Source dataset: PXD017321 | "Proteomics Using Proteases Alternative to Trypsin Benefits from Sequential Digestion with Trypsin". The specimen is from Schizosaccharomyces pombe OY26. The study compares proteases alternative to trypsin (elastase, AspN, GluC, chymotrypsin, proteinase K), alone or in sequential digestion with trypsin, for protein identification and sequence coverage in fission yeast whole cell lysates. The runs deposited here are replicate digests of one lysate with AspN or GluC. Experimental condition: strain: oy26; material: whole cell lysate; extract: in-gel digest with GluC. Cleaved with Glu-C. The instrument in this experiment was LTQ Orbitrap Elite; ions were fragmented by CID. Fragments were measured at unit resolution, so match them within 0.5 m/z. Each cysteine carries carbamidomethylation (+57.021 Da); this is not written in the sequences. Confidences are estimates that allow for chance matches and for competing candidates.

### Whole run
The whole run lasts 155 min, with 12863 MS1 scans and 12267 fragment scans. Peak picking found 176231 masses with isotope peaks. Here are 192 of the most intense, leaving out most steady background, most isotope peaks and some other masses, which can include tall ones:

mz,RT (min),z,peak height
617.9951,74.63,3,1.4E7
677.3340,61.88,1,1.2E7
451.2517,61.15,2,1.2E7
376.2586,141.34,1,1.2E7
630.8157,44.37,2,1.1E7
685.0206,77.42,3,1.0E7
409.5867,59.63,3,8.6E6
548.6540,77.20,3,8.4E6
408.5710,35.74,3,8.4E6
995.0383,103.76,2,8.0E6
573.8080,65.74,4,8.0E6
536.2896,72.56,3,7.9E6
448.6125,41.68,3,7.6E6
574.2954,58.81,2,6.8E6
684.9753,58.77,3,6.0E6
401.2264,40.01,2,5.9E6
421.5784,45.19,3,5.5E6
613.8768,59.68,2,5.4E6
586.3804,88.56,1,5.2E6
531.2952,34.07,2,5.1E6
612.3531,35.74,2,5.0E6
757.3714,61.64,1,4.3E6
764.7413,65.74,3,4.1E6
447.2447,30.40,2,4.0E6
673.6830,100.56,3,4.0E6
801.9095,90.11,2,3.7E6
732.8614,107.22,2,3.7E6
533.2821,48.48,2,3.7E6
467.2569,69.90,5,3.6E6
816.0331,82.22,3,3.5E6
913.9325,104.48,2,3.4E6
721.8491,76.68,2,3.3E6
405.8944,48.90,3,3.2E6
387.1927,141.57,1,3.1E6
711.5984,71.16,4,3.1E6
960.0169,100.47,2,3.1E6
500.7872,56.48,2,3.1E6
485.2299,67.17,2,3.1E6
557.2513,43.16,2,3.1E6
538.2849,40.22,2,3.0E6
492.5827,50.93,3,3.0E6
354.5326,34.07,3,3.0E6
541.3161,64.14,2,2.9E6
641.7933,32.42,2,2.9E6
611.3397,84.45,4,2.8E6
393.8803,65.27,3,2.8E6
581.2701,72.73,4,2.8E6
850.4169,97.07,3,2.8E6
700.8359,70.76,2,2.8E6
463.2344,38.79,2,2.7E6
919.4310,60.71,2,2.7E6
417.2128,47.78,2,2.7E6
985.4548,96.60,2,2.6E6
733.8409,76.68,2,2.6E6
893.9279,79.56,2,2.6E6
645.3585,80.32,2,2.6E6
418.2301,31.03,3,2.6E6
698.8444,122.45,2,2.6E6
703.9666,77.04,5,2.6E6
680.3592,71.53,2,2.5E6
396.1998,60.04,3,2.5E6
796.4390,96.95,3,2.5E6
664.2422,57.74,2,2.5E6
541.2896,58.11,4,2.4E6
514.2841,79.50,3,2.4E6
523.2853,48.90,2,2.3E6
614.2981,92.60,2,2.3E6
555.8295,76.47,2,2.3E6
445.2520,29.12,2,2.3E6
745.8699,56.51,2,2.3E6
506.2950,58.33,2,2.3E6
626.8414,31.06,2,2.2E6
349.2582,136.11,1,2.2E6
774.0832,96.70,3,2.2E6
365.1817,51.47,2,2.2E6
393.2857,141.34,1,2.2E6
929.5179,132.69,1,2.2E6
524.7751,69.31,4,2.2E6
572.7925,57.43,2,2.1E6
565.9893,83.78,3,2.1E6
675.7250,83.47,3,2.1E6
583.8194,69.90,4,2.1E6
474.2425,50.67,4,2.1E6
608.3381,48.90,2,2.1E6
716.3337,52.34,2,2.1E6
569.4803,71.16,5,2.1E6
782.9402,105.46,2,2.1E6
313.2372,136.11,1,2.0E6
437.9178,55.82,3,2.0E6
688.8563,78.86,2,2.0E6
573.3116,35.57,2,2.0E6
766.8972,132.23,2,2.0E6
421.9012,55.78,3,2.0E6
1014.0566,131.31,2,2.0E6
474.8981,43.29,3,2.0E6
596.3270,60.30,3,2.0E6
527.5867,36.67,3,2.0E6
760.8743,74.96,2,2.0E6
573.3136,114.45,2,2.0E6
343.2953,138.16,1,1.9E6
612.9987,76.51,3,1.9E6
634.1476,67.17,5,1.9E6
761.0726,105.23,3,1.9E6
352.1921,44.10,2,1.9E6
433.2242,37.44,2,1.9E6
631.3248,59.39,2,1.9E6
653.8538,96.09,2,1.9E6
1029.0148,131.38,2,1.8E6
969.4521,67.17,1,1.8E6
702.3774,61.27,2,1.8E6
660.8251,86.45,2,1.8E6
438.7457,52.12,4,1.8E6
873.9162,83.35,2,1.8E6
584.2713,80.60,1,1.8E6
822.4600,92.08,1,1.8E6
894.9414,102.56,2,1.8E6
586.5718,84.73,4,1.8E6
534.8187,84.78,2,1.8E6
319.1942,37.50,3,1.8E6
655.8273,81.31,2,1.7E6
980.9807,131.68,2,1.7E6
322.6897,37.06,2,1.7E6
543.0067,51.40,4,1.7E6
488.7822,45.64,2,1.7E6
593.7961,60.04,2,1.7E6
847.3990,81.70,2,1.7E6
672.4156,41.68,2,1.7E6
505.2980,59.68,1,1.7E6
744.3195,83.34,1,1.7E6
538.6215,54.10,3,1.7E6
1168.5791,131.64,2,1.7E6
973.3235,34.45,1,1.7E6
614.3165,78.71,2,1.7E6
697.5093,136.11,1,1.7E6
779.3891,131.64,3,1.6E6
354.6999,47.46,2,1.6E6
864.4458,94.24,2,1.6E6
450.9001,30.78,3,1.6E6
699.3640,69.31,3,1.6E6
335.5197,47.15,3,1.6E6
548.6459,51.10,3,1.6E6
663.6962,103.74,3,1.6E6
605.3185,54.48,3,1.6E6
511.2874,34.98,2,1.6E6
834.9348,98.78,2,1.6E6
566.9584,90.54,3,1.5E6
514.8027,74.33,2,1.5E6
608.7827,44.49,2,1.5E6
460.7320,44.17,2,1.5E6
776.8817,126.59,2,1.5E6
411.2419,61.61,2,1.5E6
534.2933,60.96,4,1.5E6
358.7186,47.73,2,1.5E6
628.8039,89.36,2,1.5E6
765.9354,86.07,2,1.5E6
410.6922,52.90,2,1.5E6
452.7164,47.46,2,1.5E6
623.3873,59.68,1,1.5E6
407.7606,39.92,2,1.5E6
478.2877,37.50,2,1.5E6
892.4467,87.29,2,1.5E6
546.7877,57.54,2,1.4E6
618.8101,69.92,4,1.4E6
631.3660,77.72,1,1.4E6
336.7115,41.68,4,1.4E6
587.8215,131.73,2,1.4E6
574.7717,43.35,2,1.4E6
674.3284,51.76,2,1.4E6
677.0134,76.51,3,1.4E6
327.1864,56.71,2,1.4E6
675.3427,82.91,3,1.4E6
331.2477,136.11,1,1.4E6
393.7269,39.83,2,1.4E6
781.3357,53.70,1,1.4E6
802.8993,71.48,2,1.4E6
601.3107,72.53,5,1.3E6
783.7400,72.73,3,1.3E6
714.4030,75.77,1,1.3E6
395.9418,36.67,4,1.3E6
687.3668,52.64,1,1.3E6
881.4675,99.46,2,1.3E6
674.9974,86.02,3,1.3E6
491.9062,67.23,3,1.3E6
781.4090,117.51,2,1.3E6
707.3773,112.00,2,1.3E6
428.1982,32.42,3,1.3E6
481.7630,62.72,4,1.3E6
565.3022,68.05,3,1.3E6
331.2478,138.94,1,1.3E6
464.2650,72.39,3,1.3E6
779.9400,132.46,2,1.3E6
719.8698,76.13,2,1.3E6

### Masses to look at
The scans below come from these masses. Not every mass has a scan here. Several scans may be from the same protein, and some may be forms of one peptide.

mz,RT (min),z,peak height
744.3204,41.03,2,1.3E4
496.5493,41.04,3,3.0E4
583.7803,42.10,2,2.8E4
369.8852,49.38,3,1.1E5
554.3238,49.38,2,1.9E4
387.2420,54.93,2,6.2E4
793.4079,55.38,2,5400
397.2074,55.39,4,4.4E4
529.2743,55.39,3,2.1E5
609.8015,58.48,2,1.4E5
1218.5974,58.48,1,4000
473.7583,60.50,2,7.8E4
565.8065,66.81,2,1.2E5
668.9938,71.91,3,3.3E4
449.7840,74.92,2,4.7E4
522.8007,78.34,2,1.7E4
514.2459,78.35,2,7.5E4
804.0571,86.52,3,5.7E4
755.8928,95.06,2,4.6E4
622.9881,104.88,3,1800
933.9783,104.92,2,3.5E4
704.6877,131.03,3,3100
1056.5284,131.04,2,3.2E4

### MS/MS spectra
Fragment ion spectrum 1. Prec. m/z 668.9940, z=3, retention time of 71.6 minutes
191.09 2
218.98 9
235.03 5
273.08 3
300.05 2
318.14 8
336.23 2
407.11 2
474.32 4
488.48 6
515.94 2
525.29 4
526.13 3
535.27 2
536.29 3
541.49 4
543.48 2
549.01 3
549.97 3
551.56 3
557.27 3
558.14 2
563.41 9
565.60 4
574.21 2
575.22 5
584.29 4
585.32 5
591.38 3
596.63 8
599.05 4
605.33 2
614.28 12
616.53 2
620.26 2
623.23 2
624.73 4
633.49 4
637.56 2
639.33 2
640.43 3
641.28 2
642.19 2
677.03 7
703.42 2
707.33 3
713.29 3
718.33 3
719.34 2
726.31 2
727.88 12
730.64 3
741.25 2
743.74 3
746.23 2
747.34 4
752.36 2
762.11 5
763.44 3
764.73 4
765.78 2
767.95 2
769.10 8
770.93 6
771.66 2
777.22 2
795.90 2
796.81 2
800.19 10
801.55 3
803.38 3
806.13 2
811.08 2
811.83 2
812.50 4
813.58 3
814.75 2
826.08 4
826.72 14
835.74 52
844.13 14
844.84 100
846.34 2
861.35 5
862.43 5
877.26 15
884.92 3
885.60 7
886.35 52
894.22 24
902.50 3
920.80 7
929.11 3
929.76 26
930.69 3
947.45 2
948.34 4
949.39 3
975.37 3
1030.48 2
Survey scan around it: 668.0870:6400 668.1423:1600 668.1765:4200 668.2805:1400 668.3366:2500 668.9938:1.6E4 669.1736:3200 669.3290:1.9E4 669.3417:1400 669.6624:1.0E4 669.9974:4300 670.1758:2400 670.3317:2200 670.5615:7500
Proposed peptides:
1. AFVPPKFDQPERDAATSE	99%
Source protein: Sulfite reductase [NADPH] subunit beta (sir1, Q1K9C2)
Identified fragments:
  235.03 y2+ +SE
  336.23 y3+ +T
  407.11 y4+ +A
  975.37 y9+
  844.84 y15++
  563.41 y15+++
  894.22 y16++ +V
  218.98 b2+ +AF
  318.14 b3+ +V
  640.43 b6+ +PPK
  902.50 b8+ +FD
  1030.48 b9+ +Q
  800.19 b14++
  835.74 b15++ +A
  886.35 b16++ +T
  929.76 b17++ +S
  191.09 a2+
  826.72 b15-H2O++ or b15-NH3++
  877.26 b16-H2O++ or b16-NH3++

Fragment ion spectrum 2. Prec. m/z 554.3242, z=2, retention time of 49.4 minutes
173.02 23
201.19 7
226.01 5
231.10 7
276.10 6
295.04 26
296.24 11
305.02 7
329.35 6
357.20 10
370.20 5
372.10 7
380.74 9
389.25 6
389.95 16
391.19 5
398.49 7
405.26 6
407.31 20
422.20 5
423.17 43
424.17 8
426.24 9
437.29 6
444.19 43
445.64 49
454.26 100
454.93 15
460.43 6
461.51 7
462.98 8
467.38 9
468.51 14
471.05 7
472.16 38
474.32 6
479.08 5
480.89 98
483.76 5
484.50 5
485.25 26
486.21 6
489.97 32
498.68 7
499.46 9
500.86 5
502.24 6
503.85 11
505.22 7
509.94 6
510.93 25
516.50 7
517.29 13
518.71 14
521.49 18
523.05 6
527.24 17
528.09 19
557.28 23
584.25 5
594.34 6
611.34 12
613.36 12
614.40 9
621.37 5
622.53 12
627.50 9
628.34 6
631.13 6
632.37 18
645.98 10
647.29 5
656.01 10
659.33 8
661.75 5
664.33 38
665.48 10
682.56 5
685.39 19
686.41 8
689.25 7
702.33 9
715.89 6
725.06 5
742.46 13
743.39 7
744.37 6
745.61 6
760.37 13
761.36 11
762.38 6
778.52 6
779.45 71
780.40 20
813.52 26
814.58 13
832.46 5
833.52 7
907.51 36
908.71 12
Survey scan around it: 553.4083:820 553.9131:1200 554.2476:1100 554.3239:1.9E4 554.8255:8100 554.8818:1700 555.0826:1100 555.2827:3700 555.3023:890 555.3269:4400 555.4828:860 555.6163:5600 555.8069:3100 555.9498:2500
Proposed peptides:
1. SLKDLKKFE	99%
Source protein: Sulfite reductase [NADPH] subunit beta (sir1, Q1K9C2)
Identified fragments:
  295.04 y2+ +FE
  423.17 y3+ +K
  664.33 y5+ +LK
  779.45 y6+ +D
  907.51 y7+ +K
  454.26 y7++
  510.93 y8++ +L
  201.19 b2+ +SL
  444.19 b4+ +KD
  557.28 b5+ +L
  685.39 b6+ +K
  813.52 b7+ +K
  480.89 b8++ +F
  405.26 y3-H2O+
  647.29 y5-NH3+
  426.24 b4-H2O+
  173.02 a2+
  424.17 y3+ M+1
  665.48 y5+ M+1
  686.41 b6+ M+1
  780.40 y6+ M+1
  814.58 b7+ M+1

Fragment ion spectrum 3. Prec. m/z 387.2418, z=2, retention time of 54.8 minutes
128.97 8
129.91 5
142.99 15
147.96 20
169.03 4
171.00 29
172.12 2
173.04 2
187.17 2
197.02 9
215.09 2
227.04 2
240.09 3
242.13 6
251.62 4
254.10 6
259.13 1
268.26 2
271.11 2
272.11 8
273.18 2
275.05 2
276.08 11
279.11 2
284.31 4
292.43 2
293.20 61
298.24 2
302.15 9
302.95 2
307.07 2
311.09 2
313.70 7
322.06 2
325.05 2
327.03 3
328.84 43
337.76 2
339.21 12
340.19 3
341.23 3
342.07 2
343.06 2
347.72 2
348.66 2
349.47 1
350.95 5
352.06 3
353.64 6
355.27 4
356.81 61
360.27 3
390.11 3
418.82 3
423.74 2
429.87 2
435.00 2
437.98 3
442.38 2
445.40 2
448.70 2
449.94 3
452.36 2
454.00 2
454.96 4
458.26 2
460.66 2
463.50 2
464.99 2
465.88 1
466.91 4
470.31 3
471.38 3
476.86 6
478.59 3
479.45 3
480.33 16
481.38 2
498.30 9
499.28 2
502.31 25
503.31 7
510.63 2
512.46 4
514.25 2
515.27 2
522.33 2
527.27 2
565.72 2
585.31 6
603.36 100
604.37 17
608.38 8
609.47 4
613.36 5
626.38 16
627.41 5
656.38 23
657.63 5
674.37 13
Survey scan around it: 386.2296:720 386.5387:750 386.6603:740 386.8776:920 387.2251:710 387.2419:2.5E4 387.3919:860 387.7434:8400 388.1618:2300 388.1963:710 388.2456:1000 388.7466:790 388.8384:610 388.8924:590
Proposed peptides:
1. VATLLKE	95%
Source protein: Sulfite reductase [NADPH] subunit beta (sir1, Q1K9C2)
Identified fragments:
  147.96 y1+ +E
  276.08 y2+ +K
  502.31 y4+ +LL
  603.36 y5+ +T
  302.15 y5++
  674.37 y6+ +A
  171.00 b2+ +VA
  272.11 b3+ +T
  498.30 b5+ +LL
  626.38 b6+ +K
  585.31 y5-H2O+
  293.20 y5-H2O++
  656.38 y6-H2O+
  328.84 y6-H2O++
  254.10 b3-H2O+
  480.33 b5-H2O+
  608.38 b6-H2O+
  142.99 a2+
  481.38 b5-H2O+ M+1
  499.28 b5+ M+1
  503.31 y4+ M+1
  604.37 y5+ M+1
  609.47 b6-H2O+ M+1
  627.41 b6+ M+1

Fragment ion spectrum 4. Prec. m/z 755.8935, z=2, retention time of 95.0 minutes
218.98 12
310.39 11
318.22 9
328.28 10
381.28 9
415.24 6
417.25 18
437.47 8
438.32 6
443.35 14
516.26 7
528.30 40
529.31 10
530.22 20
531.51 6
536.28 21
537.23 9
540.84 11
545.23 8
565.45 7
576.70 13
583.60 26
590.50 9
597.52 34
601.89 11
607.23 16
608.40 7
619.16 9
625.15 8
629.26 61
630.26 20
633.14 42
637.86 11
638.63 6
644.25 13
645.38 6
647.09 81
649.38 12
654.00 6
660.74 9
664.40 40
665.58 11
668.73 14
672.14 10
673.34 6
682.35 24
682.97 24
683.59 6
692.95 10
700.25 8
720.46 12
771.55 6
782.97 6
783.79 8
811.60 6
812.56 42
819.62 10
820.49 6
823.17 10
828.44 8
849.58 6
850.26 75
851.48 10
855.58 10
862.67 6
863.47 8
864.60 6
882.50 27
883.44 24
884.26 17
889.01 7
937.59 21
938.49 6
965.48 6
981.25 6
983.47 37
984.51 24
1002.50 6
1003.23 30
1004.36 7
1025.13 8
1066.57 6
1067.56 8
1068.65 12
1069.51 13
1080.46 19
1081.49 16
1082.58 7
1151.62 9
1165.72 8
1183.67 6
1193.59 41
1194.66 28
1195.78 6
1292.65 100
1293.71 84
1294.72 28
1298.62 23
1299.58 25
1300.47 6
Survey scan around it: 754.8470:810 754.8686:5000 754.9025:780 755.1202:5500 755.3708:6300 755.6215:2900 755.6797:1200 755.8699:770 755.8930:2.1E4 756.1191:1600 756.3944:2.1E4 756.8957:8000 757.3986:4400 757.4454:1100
Proposed peptides:
1. LVDDWKPEPLVAE	99%
Source protein: Serine palmitoyltransferase 1 (lcb1, O59682)
Identified fragments:
  218.98 y2+ +AE
  318.22 y3+ +V
  528.30 y5+ +PL
  882.50 y8+ +KPE
  1068.65 y9+ +W
  1183.67 y10+ +D
  1298.62 y11+ +D
  328.28 b3+ +LVD
  443.35 b4+ +D
  629.26 b5+ +W
  983.47 b8+ +KPE
  1080.46 b9+ +P
  1193.59 b10+ +L
  597.52 b10++
  1292.65 b11+ +V
  647.09 b11++
  965.48 b8-H2O+
  415.24 a4+
  529.31 y5+ M+1
  630.26 b5+ M+1
  984.51 b8+ M+1
  1081.49 b9+ M+1
  1194.66 b10+ M+1
  1293.71 b11+ M+1

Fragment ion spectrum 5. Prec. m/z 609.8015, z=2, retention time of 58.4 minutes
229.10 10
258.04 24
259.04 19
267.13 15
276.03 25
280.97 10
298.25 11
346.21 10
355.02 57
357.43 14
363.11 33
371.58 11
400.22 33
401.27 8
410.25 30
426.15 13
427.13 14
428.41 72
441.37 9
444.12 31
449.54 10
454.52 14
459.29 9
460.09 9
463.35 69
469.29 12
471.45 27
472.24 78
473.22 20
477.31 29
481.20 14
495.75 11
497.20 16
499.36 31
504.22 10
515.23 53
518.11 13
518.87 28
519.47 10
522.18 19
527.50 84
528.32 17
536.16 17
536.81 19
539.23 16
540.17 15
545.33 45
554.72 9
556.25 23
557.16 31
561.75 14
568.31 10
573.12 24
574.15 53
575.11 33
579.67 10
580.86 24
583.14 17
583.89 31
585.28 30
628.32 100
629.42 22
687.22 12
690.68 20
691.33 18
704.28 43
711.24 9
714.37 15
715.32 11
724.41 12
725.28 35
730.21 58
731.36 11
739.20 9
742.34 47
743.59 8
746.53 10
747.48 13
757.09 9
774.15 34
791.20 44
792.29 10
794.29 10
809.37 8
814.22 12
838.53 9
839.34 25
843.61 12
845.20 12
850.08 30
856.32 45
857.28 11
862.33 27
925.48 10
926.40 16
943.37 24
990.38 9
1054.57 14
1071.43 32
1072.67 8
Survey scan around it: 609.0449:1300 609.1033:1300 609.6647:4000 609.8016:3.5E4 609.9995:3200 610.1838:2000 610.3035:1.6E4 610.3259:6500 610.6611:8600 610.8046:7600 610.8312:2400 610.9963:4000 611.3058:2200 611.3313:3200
Proposed peptides:
1. [Acetyl]-SVKASINNSQE	99%
Source protein: Sulfite reductase [NADPH] subunit beta (sir1, Q1K9C2)
Identified fragments:
  276.03 y2+ +QE
  363.11 y3+ +S
  704.28 y6+ +INN
  791.20 y7+ +S
  862.33 y8+ +A
  990.38 y9+ +K
  495.75 y9++
  545.33 y10++ +V
  229.10 b2+ +[Acetyl]-SV
  515.23 b5+ +KAS
  628.32 b6+ +I
  742.34 b7+ +N
  856.32 b8+ +N
  943.37 b9+ +S
  472.24 b9++
  1071.43 b10+ +Q
  460.09 y4-NH3+
  687.22 y6-NH3+
  410.25 b4-H2O+
  497.20 b5-H2O+
  839.34 b8-NH3+
  926.40 b9-NH3+
  400.22 a4+
  629.42 b6+ M+1
  792.29 y7+ M+1
  857.28 b8+ M+1

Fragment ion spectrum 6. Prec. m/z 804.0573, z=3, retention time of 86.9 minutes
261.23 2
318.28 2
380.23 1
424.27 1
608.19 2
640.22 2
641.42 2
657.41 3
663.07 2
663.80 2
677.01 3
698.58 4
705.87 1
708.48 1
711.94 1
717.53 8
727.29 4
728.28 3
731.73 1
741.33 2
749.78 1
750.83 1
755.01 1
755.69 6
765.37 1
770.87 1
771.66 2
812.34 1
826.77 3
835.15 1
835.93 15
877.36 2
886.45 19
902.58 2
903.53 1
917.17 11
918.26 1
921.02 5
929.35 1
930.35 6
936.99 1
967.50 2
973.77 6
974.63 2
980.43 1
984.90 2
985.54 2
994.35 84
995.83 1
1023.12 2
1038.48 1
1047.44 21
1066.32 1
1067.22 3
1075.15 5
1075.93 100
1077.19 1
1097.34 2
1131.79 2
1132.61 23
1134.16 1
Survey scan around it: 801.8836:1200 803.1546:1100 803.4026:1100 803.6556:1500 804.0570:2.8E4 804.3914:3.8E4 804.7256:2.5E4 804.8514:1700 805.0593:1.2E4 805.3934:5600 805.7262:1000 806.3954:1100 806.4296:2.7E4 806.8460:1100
Proposed peptides:
1. AFVPPKFDQPERDAATSEYLE	90%
Source protein: Sulfite reductase [NADPH] subunit beta (sir1, Q1K9C2)
Identified fragments:
  261.23 y2+ +LE
  1047.44 y18++
  994.35 b18++
  1075.93 b19++ +Y

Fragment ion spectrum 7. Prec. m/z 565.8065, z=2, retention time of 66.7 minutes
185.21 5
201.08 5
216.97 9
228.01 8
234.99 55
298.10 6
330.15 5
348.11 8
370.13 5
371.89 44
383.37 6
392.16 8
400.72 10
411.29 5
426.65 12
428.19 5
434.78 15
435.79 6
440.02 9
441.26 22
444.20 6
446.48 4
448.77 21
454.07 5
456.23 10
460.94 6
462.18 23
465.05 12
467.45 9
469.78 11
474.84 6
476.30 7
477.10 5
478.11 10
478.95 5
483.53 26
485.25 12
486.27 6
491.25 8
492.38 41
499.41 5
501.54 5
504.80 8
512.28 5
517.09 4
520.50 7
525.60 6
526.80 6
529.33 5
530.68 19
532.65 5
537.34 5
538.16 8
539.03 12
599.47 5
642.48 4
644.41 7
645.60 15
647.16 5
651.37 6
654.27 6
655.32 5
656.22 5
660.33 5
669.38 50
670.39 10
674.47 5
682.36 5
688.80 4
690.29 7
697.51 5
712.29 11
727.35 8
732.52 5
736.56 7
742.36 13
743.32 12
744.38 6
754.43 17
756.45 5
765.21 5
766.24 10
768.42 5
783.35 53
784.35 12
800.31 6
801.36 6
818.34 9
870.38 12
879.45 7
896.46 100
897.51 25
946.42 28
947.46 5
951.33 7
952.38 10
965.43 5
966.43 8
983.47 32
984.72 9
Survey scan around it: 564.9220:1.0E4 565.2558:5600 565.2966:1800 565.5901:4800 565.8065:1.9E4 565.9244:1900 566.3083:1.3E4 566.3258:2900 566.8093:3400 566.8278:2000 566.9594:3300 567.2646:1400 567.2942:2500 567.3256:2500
Proposed peptides:
1. AIKGADLNLSE	99%
Source protein: Sulfite reductase [NADPH] subunit beta (sir1, Q1K9C2)
Identified fragments:
  234.99 y2+ +SE
  348.11 y3+ +L
  462.18 y4+ +N
  690.29 y6+ +DL
  818.34 y8+ +GA
  946.42 y9+ +K
  185.21 b2+ +AI
  370.13 b4+ +KG
  441.26 b5+ +A
  669.38 b7+ +DL
  783.35 b8+ +N
  896.46 b9+ +L
  448.77 b9++
  983.47 b10+ +S
  492.38 b10++
  330.15 y3-H2O+
  444.20 y4-H2O+
  800.31 y8-H2O+
  538.16 b6-H2O+
  651.37 b7-H2O+
  879.45 b9-NH3+
  965.43 b10-H2O+
  966.43 b10-NH3+
  670.39 b7+ M+1
  784.35 b8+ M+1
  897.51 b9+ M+1
  947.46 y9+ M+1

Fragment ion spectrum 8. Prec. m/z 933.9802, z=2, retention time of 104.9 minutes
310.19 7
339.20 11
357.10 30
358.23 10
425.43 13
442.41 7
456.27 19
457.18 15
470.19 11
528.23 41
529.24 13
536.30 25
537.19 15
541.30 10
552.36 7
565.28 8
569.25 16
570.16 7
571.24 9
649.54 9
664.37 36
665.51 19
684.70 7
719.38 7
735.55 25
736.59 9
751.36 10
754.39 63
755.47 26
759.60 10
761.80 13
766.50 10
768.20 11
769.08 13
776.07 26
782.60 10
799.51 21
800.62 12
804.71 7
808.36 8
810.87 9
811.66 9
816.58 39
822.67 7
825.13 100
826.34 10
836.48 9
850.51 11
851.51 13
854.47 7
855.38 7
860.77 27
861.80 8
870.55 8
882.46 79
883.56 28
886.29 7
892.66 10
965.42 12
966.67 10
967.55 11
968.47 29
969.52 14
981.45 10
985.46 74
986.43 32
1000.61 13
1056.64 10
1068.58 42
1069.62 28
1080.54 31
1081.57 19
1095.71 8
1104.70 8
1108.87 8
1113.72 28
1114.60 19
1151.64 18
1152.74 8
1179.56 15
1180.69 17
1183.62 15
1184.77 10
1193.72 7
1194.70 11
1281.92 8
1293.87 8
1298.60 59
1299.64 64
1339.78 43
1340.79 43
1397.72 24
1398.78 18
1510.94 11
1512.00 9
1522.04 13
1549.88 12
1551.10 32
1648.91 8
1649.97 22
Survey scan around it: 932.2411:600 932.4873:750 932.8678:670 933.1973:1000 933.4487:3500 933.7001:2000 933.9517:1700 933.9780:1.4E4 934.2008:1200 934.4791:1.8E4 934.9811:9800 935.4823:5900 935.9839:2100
Against scan 4, the neutral mass is about 356.17 Da heavier. Shared peaks include scan 4's y5+, y8+, y9+, y10+ and y11+. Moved by the same mass: that scan's b4+ to 799.51 (b7+ here), b5+ to 985.46 (b8+ here), b8+ to 1339.78 (b11+ here), b10+ to 1549.88 (b13+ here), b11+ to 1648.91 (b14+ here).
Proposed peptides:
1. INELVDDWKPEPLVAE	99%
Source protein: Serine palmitoyltransferase 1 (lcb1, O59682)
Identified fragments:
  528.23 y5+
  754.39 y7+ +PE
  882.46 y8+ +K
  1068.58 y9+ +W
  1183.62 y10+ +D
  1298.60 y11+ +D
  1397.72 y12+ +V
  357.10 b3+ +INE
  470.19 b4+ +L
  569.25 b5+ +V
  799.51 b7+ +DD
  985.46 b8+ +W
  1339.78 b11+ +KPE
  1549.88 b13+ +PL
  1648.91 b14+ +V
  825.13 b14++
  339.20 b3-H2O+
  552.36 b5-NH3+
  968.47 b8-NH3+
  1193.72 b10-NH3+
  541.30 a5+
  358.23 b3+ M+1
  529.24 y5+ M+1
  570.16 b5+ M+1
  755.47 y7+ M+1
  800.62 b7+ M+1
  883.56 y8+ M+1
  969.52 b8-NH3+ M+1
  986.43 b8+ M+1
  1069.62 y9+ M+1
  1184.77 y10+ M+1
  1340.79 b11+ M+1
  1398.78 y12+ M+1

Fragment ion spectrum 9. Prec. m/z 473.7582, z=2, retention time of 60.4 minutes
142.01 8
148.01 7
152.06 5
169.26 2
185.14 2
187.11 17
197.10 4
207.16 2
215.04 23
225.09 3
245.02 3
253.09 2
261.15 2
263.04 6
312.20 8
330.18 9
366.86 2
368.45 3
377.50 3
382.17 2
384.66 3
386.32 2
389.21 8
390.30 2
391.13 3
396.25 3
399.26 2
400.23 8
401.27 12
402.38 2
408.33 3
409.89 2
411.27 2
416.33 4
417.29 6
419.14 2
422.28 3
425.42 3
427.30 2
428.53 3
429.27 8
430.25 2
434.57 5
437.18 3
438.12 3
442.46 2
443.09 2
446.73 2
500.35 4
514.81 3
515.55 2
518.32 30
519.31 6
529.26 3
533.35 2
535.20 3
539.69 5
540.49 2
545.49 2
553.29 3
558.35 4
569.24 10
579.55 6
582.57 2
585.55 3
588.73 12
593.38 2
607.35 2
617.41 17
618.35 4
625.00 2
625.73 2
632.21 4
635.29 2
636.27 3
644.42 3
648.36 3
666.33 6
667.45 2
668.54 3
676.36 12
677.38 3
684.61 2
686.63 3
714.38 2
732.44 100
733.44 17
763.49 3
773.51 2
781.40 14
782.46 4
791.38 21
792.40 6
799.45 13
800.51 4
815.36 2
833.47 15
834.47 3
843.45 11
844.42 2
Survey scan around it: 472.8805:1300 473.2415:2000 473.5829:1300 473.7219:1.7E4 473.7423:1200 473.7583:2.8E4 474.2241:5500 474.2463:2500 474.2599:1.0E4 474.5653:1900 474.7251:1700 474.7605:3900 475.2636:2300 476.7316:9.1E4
Proposed peptides:
1. LTDVEKLE	99%
Source protein: Serine palmitoyltransferase 1 (lcb1, O59682)
Identified fragments:
  148.01 y1+ +E
  261.15 y2+ +L
  389.21 y3+ +K
  518.32 y4+ +E
  617.41 y5+ +V
  732.44 y6+ +D
  833.47 y7+ +T
  215.04 b2+ +LT
  330.18 b3+ +D
  429.27 b4+ +V
  558.35 b5+ +E
  799.45 b7+ +KL
  714.38 y6-H2O+
  197.10 b2-H2O+
  312.20 b3-H2O+
  411.27 b4-H2O+
  781.40 b7-H2O+
  187.11 a2+
  401.27 a4+
  390.30 y3+ M+1
  430.25 b4+ M+1
  519.31 y4+ M+1
  618.35 y5+ M+1
  733.44 y6+ M+1
  800.51 b7+ M+1
  834.47 y7+ M+1

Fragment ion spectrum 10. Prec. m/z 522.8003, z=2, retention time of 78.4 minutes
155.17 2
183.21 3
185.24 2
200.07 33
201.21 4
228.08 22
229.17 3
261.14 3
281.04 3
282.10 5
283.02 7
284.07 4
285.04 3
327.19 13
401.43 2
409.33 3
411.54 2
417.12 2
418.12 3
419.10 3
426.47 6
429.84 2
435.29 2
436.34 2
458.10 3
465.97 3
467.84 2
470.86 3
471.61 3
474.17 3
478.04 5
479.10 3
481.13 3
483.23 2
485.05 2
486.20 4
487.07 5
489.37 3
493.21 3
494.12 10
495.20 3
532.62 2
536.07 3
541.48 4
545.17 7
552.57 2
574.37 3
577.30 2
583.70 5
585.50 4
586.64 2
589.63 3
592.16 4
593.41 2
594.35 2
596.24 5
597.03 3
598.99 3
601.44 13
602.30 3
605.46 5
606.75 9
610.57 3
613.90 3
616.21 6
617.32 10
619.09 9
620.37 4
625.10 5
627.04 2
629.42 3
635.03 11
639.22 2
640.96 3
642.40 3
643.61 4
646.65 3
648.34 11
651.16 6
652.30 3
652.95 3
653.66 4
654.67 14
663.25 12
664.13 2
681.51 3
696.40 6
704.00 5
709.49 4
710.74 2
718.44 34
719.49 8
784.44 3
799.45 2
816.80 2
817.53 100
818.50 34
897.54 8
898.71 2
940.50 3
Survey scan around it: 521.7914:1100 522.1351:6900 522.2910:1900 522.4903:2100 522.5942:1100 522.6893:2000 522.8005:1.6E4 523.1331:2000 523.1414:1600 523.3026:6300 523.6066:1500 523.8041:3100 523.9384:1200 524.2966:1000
Proposed peptides:
1. NIVTKLDLE	90%
2. LNVDIKTLE	5%
Different peptides fit this precursor.
Source protein: Vacuolar import and degradation protein 27 (vid27, Q1MTR3)
Identified fragments (top candidate):
  261.14 y2+ +LE
  617.32 y5+ +KLD
  718.44 y6+ +T
  817.53 y7+ +V
  228.08 b2+ +NI
  327.19 b3+ +V
  784.44 b7+
  897.54 b8+ +L
  799.45 y7-H2O+
  200.07 a2+
  719.49 y6+ M+1
  818.50 y7+ M+1
  898.71 b8+ M+1

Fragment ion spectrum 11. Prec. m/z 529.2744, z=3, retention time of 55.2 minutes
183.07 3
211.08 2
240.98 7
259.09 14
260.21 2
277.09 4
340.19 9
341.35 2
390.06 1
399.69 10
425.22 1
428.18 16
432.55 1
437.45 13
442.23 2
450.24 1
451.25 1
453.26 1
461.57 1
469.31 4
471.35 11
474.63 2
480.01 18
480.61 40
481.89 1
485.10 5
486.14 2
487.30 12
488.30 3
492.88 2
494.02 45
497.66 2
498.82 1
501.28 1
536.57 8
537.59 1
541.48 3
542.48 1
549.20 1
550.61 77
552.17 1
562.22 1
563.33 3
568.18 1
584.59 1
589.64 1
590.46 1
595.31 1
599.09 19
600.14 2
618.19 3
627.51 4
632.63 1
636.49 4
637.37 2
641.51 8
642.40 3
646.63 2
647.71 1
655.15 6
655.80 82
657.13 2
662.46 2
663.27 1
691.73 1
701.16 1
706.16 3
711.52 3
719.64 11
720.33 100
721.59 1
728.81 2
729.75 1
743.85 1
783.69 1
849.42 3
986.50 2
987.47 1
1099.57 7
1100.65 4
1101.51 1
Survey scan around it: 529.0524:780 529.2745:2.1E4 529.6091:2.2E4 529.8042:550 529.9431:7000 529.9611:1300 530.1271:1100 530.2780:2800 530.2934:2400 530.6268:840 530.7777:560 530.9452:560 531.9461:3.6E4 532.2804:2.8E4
Proposed peptides:
1. DAQHARVAHIPIEE	99%
Source protein: Sulfite reductase [NADPH] subunit beta (sir1, Q1K9C2)
Identified fragments:
  277.09 y2+ +EE
  487.30 y4+ +PI
  636.49 y11++
  340.19 b6++
  849.42 b8+ +VA
  986.50 b9+ +H
  494.02 b9++
  1099.57 b10+ +I
  550.61 b10++
  599.09 b11++ +P
  399.69 b11+++
  655.80 b12++ +I
  437.45 b12+++
  720.33 b13++ +E
  480.61 b13+++
  259.09 y2-H2O+
  469.31 y4-H2O+
  627.51 y11-H2O++
  541.48 b10-H2O++
  488.30 y4+ M+1
  987.47 b9+ M+1
  1100.65 b10+ M+1

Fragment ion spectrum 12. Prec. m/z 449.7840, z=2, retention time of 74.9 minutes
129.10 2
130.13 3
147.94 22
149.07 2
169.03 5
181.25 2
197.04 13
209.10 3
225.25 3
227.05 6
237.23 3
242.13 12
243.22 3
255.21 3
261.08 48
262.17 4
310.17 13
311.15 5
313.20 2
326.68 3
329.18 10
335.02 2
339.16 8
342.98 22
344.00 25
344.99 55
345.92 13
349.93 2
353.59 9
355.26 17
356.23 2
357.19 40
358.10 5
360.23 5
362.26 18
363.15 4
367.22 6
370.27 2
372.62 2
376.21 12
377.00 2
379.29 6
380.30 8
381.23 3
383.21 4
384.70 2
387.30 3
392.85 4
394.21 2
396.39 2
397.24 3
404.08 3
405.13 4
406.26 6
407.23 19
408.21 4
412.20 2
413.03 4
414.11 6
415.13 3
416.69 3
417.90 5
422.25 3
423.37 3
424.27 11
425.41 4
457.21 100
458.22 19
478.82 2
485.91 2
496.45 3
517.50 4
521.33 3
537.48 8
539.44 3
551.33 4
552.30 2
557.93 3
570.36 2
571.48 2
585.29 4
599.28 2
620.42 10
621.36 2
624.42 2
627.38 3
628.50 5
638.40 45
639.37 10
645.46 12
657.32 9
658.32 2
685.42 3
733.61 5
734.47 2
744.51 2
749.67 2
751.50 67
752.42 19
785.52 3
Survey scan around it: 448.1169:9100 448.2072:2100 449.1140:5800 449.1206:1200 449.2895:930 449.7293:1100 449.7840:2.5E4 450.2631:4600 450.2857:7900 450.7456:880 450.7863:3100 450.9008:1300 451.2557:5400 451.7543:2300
Proposed peptides:
1. LKSIPVLE	99%
Source protein: Serine palmitoyltransferase 1 (lcb1, O59682)
Identified fragments:
  147.94 y1+ +E
  261.08 y2+ +L
  360.23 y3+ +V
  457.21 y4+ +P
  570.36 y5+ +I
  657.32 y6+ +S
  785.52 y7+ +K
  242.13 b2+ +LK
  329.18 b3+ +S
  638.40 b6+ +IPV
  751.50 b7+ +L
  376.21 b7++
  424.27 b4-H2O+
  521.33 b5-H2O+
  620.42 b6-H2O+
  425.41 b4-H2O+ M+1
  458.22 y4+ M+1
  658.32 y6+ M+1
  752.42 b7+ M+1

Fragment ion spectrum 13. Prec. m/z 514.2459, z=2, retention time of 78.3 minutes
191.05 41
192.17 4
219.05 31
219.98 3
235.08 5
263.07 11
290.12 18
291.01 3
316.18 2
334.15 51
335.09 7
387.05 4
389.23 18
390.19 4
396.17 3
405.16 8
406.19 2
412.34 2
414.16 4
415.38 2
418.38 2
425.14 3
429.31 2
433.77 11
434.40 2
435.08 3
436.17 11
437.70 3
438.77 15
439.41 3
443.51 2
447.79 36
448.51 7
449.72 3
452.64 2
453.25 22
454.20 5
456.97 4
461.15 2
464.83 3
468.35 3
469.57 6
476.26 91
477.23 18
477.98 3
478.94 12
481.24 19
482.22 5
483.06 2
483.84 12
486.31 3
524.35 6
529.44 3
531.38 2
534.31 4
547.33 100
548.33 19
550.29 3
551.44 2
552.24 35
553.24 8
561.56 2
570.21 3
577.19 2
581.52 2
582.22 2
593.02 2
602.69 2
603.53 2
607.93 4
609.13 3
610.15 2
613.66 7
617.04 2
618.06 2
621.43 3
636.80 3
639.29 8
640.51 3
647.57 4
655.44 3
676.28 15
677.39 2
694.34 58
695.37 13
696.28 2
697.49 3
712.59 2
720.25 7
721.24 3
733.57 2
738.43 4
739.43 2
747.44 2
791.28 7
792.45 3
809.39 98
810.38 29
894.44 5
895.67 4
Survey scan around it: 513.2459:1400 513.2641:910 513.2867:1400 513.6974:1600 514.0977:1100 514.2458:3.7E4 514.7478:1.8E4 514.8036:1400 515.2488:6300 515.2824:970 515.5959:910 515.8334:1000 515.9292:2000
Proposed peptides:
1. AFDFASVRD	99%
Source protein: Sulfite reductase [NADPH] subunit beta (sir1, Q1K9C2)
Identified fragments:
  290.12 y2+ +RD
  389.23 y3+ +V
  476.26 y4+ +S
  547.33 y5+ +A
  694.34 y6+ +F
  809.39 y7+ +D
  405.16 y7++
  478.94 y8++ +F
  219.05 b2+ +AF
  334.15 b3+ +D
  481.24 b4+ +F
  552.24 b5+ +A
  639.29 b6+ +S
  738.43 b7+ +V
  894.44 b8+ +R
  447.79 b8++
  676.28 y6-H2O+
  316.18 b3-H2O+
  534.31 b5-H2O+
  191.05 a2+
  453.25 a4+
  390.19 y3+ M+1
  477.23 y4+ M+1
  482.22 b4+ M+1
  548.33 y5+ M+1
  553.24 b5+ M+1
  695.37 y6+ M+1
  739.43 b7+ M+1
  810.38 y7+ M+1

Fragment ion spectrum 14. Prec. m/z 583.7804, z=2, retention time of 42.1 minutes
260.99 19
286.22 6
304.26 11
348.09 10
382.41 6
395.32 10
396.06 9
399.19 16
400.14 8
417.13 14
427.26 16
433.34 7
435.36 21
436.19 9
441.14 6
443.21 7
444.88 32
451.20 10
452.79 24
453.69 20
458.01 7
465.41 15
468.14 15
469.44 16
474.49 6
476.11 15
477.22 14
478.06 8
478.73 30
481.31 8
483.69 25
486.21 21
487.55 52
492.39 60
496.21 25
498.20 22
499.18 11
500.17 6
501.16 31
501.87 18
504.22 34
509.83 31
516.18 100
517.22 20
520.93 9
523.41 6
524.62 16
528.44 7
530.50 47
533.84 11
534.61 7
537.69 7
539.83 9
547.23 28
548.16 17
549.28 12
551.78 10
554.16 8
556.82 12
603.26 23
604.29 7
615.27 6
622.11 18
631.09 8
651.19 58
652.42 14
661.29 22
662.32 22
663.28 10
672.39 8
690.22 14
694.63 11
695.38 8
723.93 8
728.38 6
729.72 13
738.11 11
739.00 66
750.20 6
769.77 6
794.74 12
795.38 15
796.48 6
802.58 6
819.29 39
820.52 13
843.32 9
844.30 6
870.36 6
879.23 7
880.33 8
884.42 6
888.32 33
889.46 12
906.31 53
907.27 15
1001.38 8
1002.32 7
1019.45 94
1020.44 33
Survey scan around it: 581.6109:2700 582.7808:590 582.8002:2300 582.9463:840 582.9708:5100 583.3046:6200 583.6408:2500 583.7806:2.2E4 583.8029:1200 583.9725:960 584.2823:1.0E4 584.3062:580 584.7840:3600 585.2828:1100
Proposed peptides:
1. KNSSVSSESLE	99%
Source protein: Sulfite reductase [NADPH] subunit beta (sir1, Q1K9C2)
Identified fragments:
  260.99 y2+ +LE
  348.09 y3+ +S
  651.19 y6+ +SSE
  750.20 y7+ +V
  417.13 b4+
  516.18 b5+ +V
  603.26 b6+ +S
  690.22 b7+ +S
  819.29 b8+ +E
  906.31 b9+ +S
  1019.45 b10+ +L
  399.19 b4-H2O+
  498.20 b5-H2O+
  888.32 b9-H2O+
  1001.38 b10-H2O+
  517.22 b5+ M+1
  604.29 b6+ M+1
  889.46 b9-H2O+ M+1
  907.27 b9+ M+1
  1020.44 b10+ M+1

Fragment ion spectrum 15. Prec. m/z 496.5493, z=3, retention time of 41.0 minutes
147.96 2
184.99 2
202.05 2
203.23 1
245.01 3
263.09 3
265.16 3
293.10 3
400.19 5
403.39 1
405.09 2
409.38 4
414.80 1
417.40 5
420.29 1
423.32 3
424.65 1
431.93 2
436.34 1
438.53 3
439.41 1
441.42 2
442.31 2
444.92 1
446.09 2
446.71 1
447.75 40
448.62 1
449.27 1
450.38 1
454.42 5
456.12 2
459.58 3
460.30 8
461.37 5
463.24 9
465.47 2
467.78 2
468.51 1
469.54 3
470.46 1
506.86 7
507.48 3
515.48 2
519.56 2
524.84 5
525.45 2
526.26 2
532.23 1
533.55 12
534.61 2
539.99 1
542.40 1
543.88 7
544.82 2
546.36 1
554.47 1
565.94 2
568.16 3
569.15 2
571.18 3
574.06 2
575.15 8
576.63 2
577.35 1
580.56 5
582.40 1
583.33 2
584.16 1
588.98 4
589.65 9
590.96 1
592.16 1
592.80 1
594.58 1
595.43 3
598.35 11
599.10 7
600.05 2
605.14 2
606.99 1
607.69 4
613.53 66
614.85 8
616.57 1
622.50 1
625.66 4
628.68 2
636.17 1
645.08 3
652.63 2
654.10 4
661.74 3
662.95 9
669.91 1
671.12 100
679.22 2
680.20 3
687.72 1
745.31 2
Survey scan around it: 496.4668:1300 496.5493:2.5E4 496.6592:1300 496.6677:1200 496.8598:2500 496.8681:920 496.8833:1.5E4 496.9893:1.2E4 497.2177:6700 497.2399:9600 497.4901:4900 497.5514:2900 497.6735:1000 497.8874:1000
Proposed peptides:
1. YENQRRAFCDE	95%
Source protein: Sulfite reductase [NADPH] subunit beta (sir1, Q1K9C2)
Identified fragments:
  263.09 y2+ +DE
  598.35 y9++
  662.95 y10++ +E
  293.10 b2+ +YE
  533.55 b8++
  613.53 b9++ +C
  671.12 b10++ +D
  447.75 b10+++
  265.16 a2+
  589.65 y9-H2O++ or y9-NH3++

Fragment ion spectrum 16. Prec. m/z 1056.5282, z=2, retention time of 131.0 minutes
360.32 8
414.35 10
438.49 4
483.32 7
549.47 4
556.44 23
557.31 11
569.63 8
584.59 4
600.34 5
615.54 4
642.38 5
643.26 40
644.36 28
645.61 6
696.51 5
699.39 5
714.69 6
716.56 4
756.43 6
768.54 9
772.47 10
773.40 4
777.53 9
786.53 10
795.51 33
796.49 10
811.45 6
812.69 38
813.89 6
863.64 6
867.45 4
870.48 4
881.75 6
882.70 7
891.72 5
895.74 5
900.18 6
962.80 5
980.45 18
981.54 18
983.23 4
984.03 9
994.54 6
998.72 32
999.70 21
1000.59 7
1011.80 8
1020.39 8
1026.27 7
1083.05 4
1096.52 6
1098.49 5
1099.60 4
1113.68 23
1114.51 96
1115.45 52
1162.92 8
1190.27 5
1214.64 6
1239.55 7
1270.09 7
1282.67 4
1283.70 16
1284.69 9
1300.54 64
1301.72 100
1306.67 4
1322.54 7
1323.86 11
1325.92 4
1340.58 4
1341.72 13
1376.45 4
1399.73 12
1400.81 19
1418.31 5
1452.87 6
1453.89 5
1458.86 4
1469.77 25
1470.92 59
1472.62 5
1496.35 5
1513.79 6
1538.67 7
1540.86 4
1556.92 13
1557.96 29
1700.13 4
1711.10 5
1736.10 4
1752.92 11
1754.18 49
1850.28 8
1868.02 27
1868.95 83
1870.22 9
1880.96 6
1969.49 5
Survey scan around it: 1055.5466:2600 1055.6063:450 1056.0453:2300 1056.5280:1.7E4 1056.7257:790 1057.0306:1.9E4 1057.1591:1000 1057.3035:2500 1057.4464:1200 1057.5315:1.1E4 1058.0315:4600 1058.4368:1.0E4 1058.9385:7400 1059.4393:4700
Proposed peptides:
1. VLSNWIVSVDNLESPVDPE	99%
Source protein: Sulfite reductase [NADPH] subunit beta (sir1, Q1K9C2)
Identified fragments:
  360.32 y3+ +DPE
  556.44 y5+ +PV
  643.26 y6+ +S
  772.47 y7+ +E
  1114.51 y10+ +DNL
  1300.54 y12+ +SV
  1399.73 y13+ +V
  414.35 b4+
  600.34 b5+ +W
  812.69 b7+ +IV
  998.72 b9+ +SV
  1113.68 b10+ +D
  1469.77 b13+ +NLE
  1556.92 b14+ +S
  1752.92 b16+ +PV
  1868.02 b17+ +D
  867.45 y8-H2O+
  1282.67 y12-H2O+
  1283.70 y12-NH3+
  696.51 b6-NH3+
  795.51 b7-NH3+
  881.75 b8-H2O+
  882.70 b8-NH3+
  980.45 b9-H2O+
  1323.86 b12-NH3+
  1452.87 b13-NH3+
  1736.10 b16-NH3+
  981.54 b9-NH3+ or y9-H2O+
  557.31 y5+ M+1
  773.40 y7+ M+1
  796.49 b7-NH3+ M+1
  1115.45 y10+ M+1
  1284.69 y12-NH3+ M+1
  1453.89 b13-NH3+ M+1

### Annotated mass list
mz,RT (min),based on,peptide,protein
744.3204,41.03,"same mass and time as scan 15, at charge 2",YENQRRAFCDE,sir1
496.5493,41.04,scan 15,YENQRRAFCDE,sir1
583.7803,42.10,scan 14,KNSSVSSESLE,sir1
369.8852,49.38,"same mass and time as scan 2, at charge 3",SLKDLKKFE,sir1
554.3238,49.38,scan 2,SLKDLKKFE,sir1
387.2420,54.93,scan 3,VATLLKE,sir1
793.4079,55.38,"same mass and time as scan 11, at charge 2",DAQHARVAHIPIEE,sir1
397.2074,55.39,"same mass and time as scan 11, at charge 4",DAQHARVAHIPIEE,sir1
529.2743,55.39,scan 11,DAQHARVAHIPIEE,sir1
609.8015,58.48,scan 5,[Acetyl]-SVKASINNSQE,sir1
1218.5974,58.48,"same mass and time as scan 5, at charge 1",[Acetyl]-SVKASINNSQE,sir1
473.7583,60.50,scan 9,LTDVEKLE,lcb1
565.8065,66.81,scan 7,AIKGADLNLSE,sir1
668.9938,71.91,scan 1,AFVPPKFDQPERDAATSE,sir1
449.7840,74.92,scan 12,LKSIPVLE,lcb1
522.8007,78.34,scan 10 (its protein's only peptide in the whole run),NIVTKLDLE,vid27 (rests on one peptide)
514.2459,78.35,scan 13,AFDFASVRD,sir1
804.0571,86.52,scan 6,AFVPPKFDQPERDAATSEYLE,sir1
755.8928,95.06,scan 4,LVDDWKPEPLVAE,lcb1
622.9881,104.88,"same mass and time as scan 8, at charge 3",INELVDDWKPEPLVAE,lcb1
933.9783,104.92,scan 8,INELVDDWKPEPLVAE,lcb1
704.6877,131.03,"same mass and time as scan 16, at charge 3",VLSNWIVSVDNLESPVDPE,sir1
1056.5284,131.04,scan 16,VLSNWIVSVDNLESPVDPE,sir1

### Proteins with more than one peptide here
- Scans 1, 2, 3, 5, 6, 7, 11, 13, 14, 15 and 16: 11 peptides of Sulfite reductase [NADPH] subunit beta (sir1, Q1K9C2). These scans cover residues 2-12, 42-50, 128-136, 202-215, 229-249, 447-494 and 798-808 of its 1473 residues.
- Scans 4, 8, 9 and 12: 4 peptides of Serine palmitoyltransferase 1 (lcb1, O59682). These scans cover residues 84-115 of its 509 residues.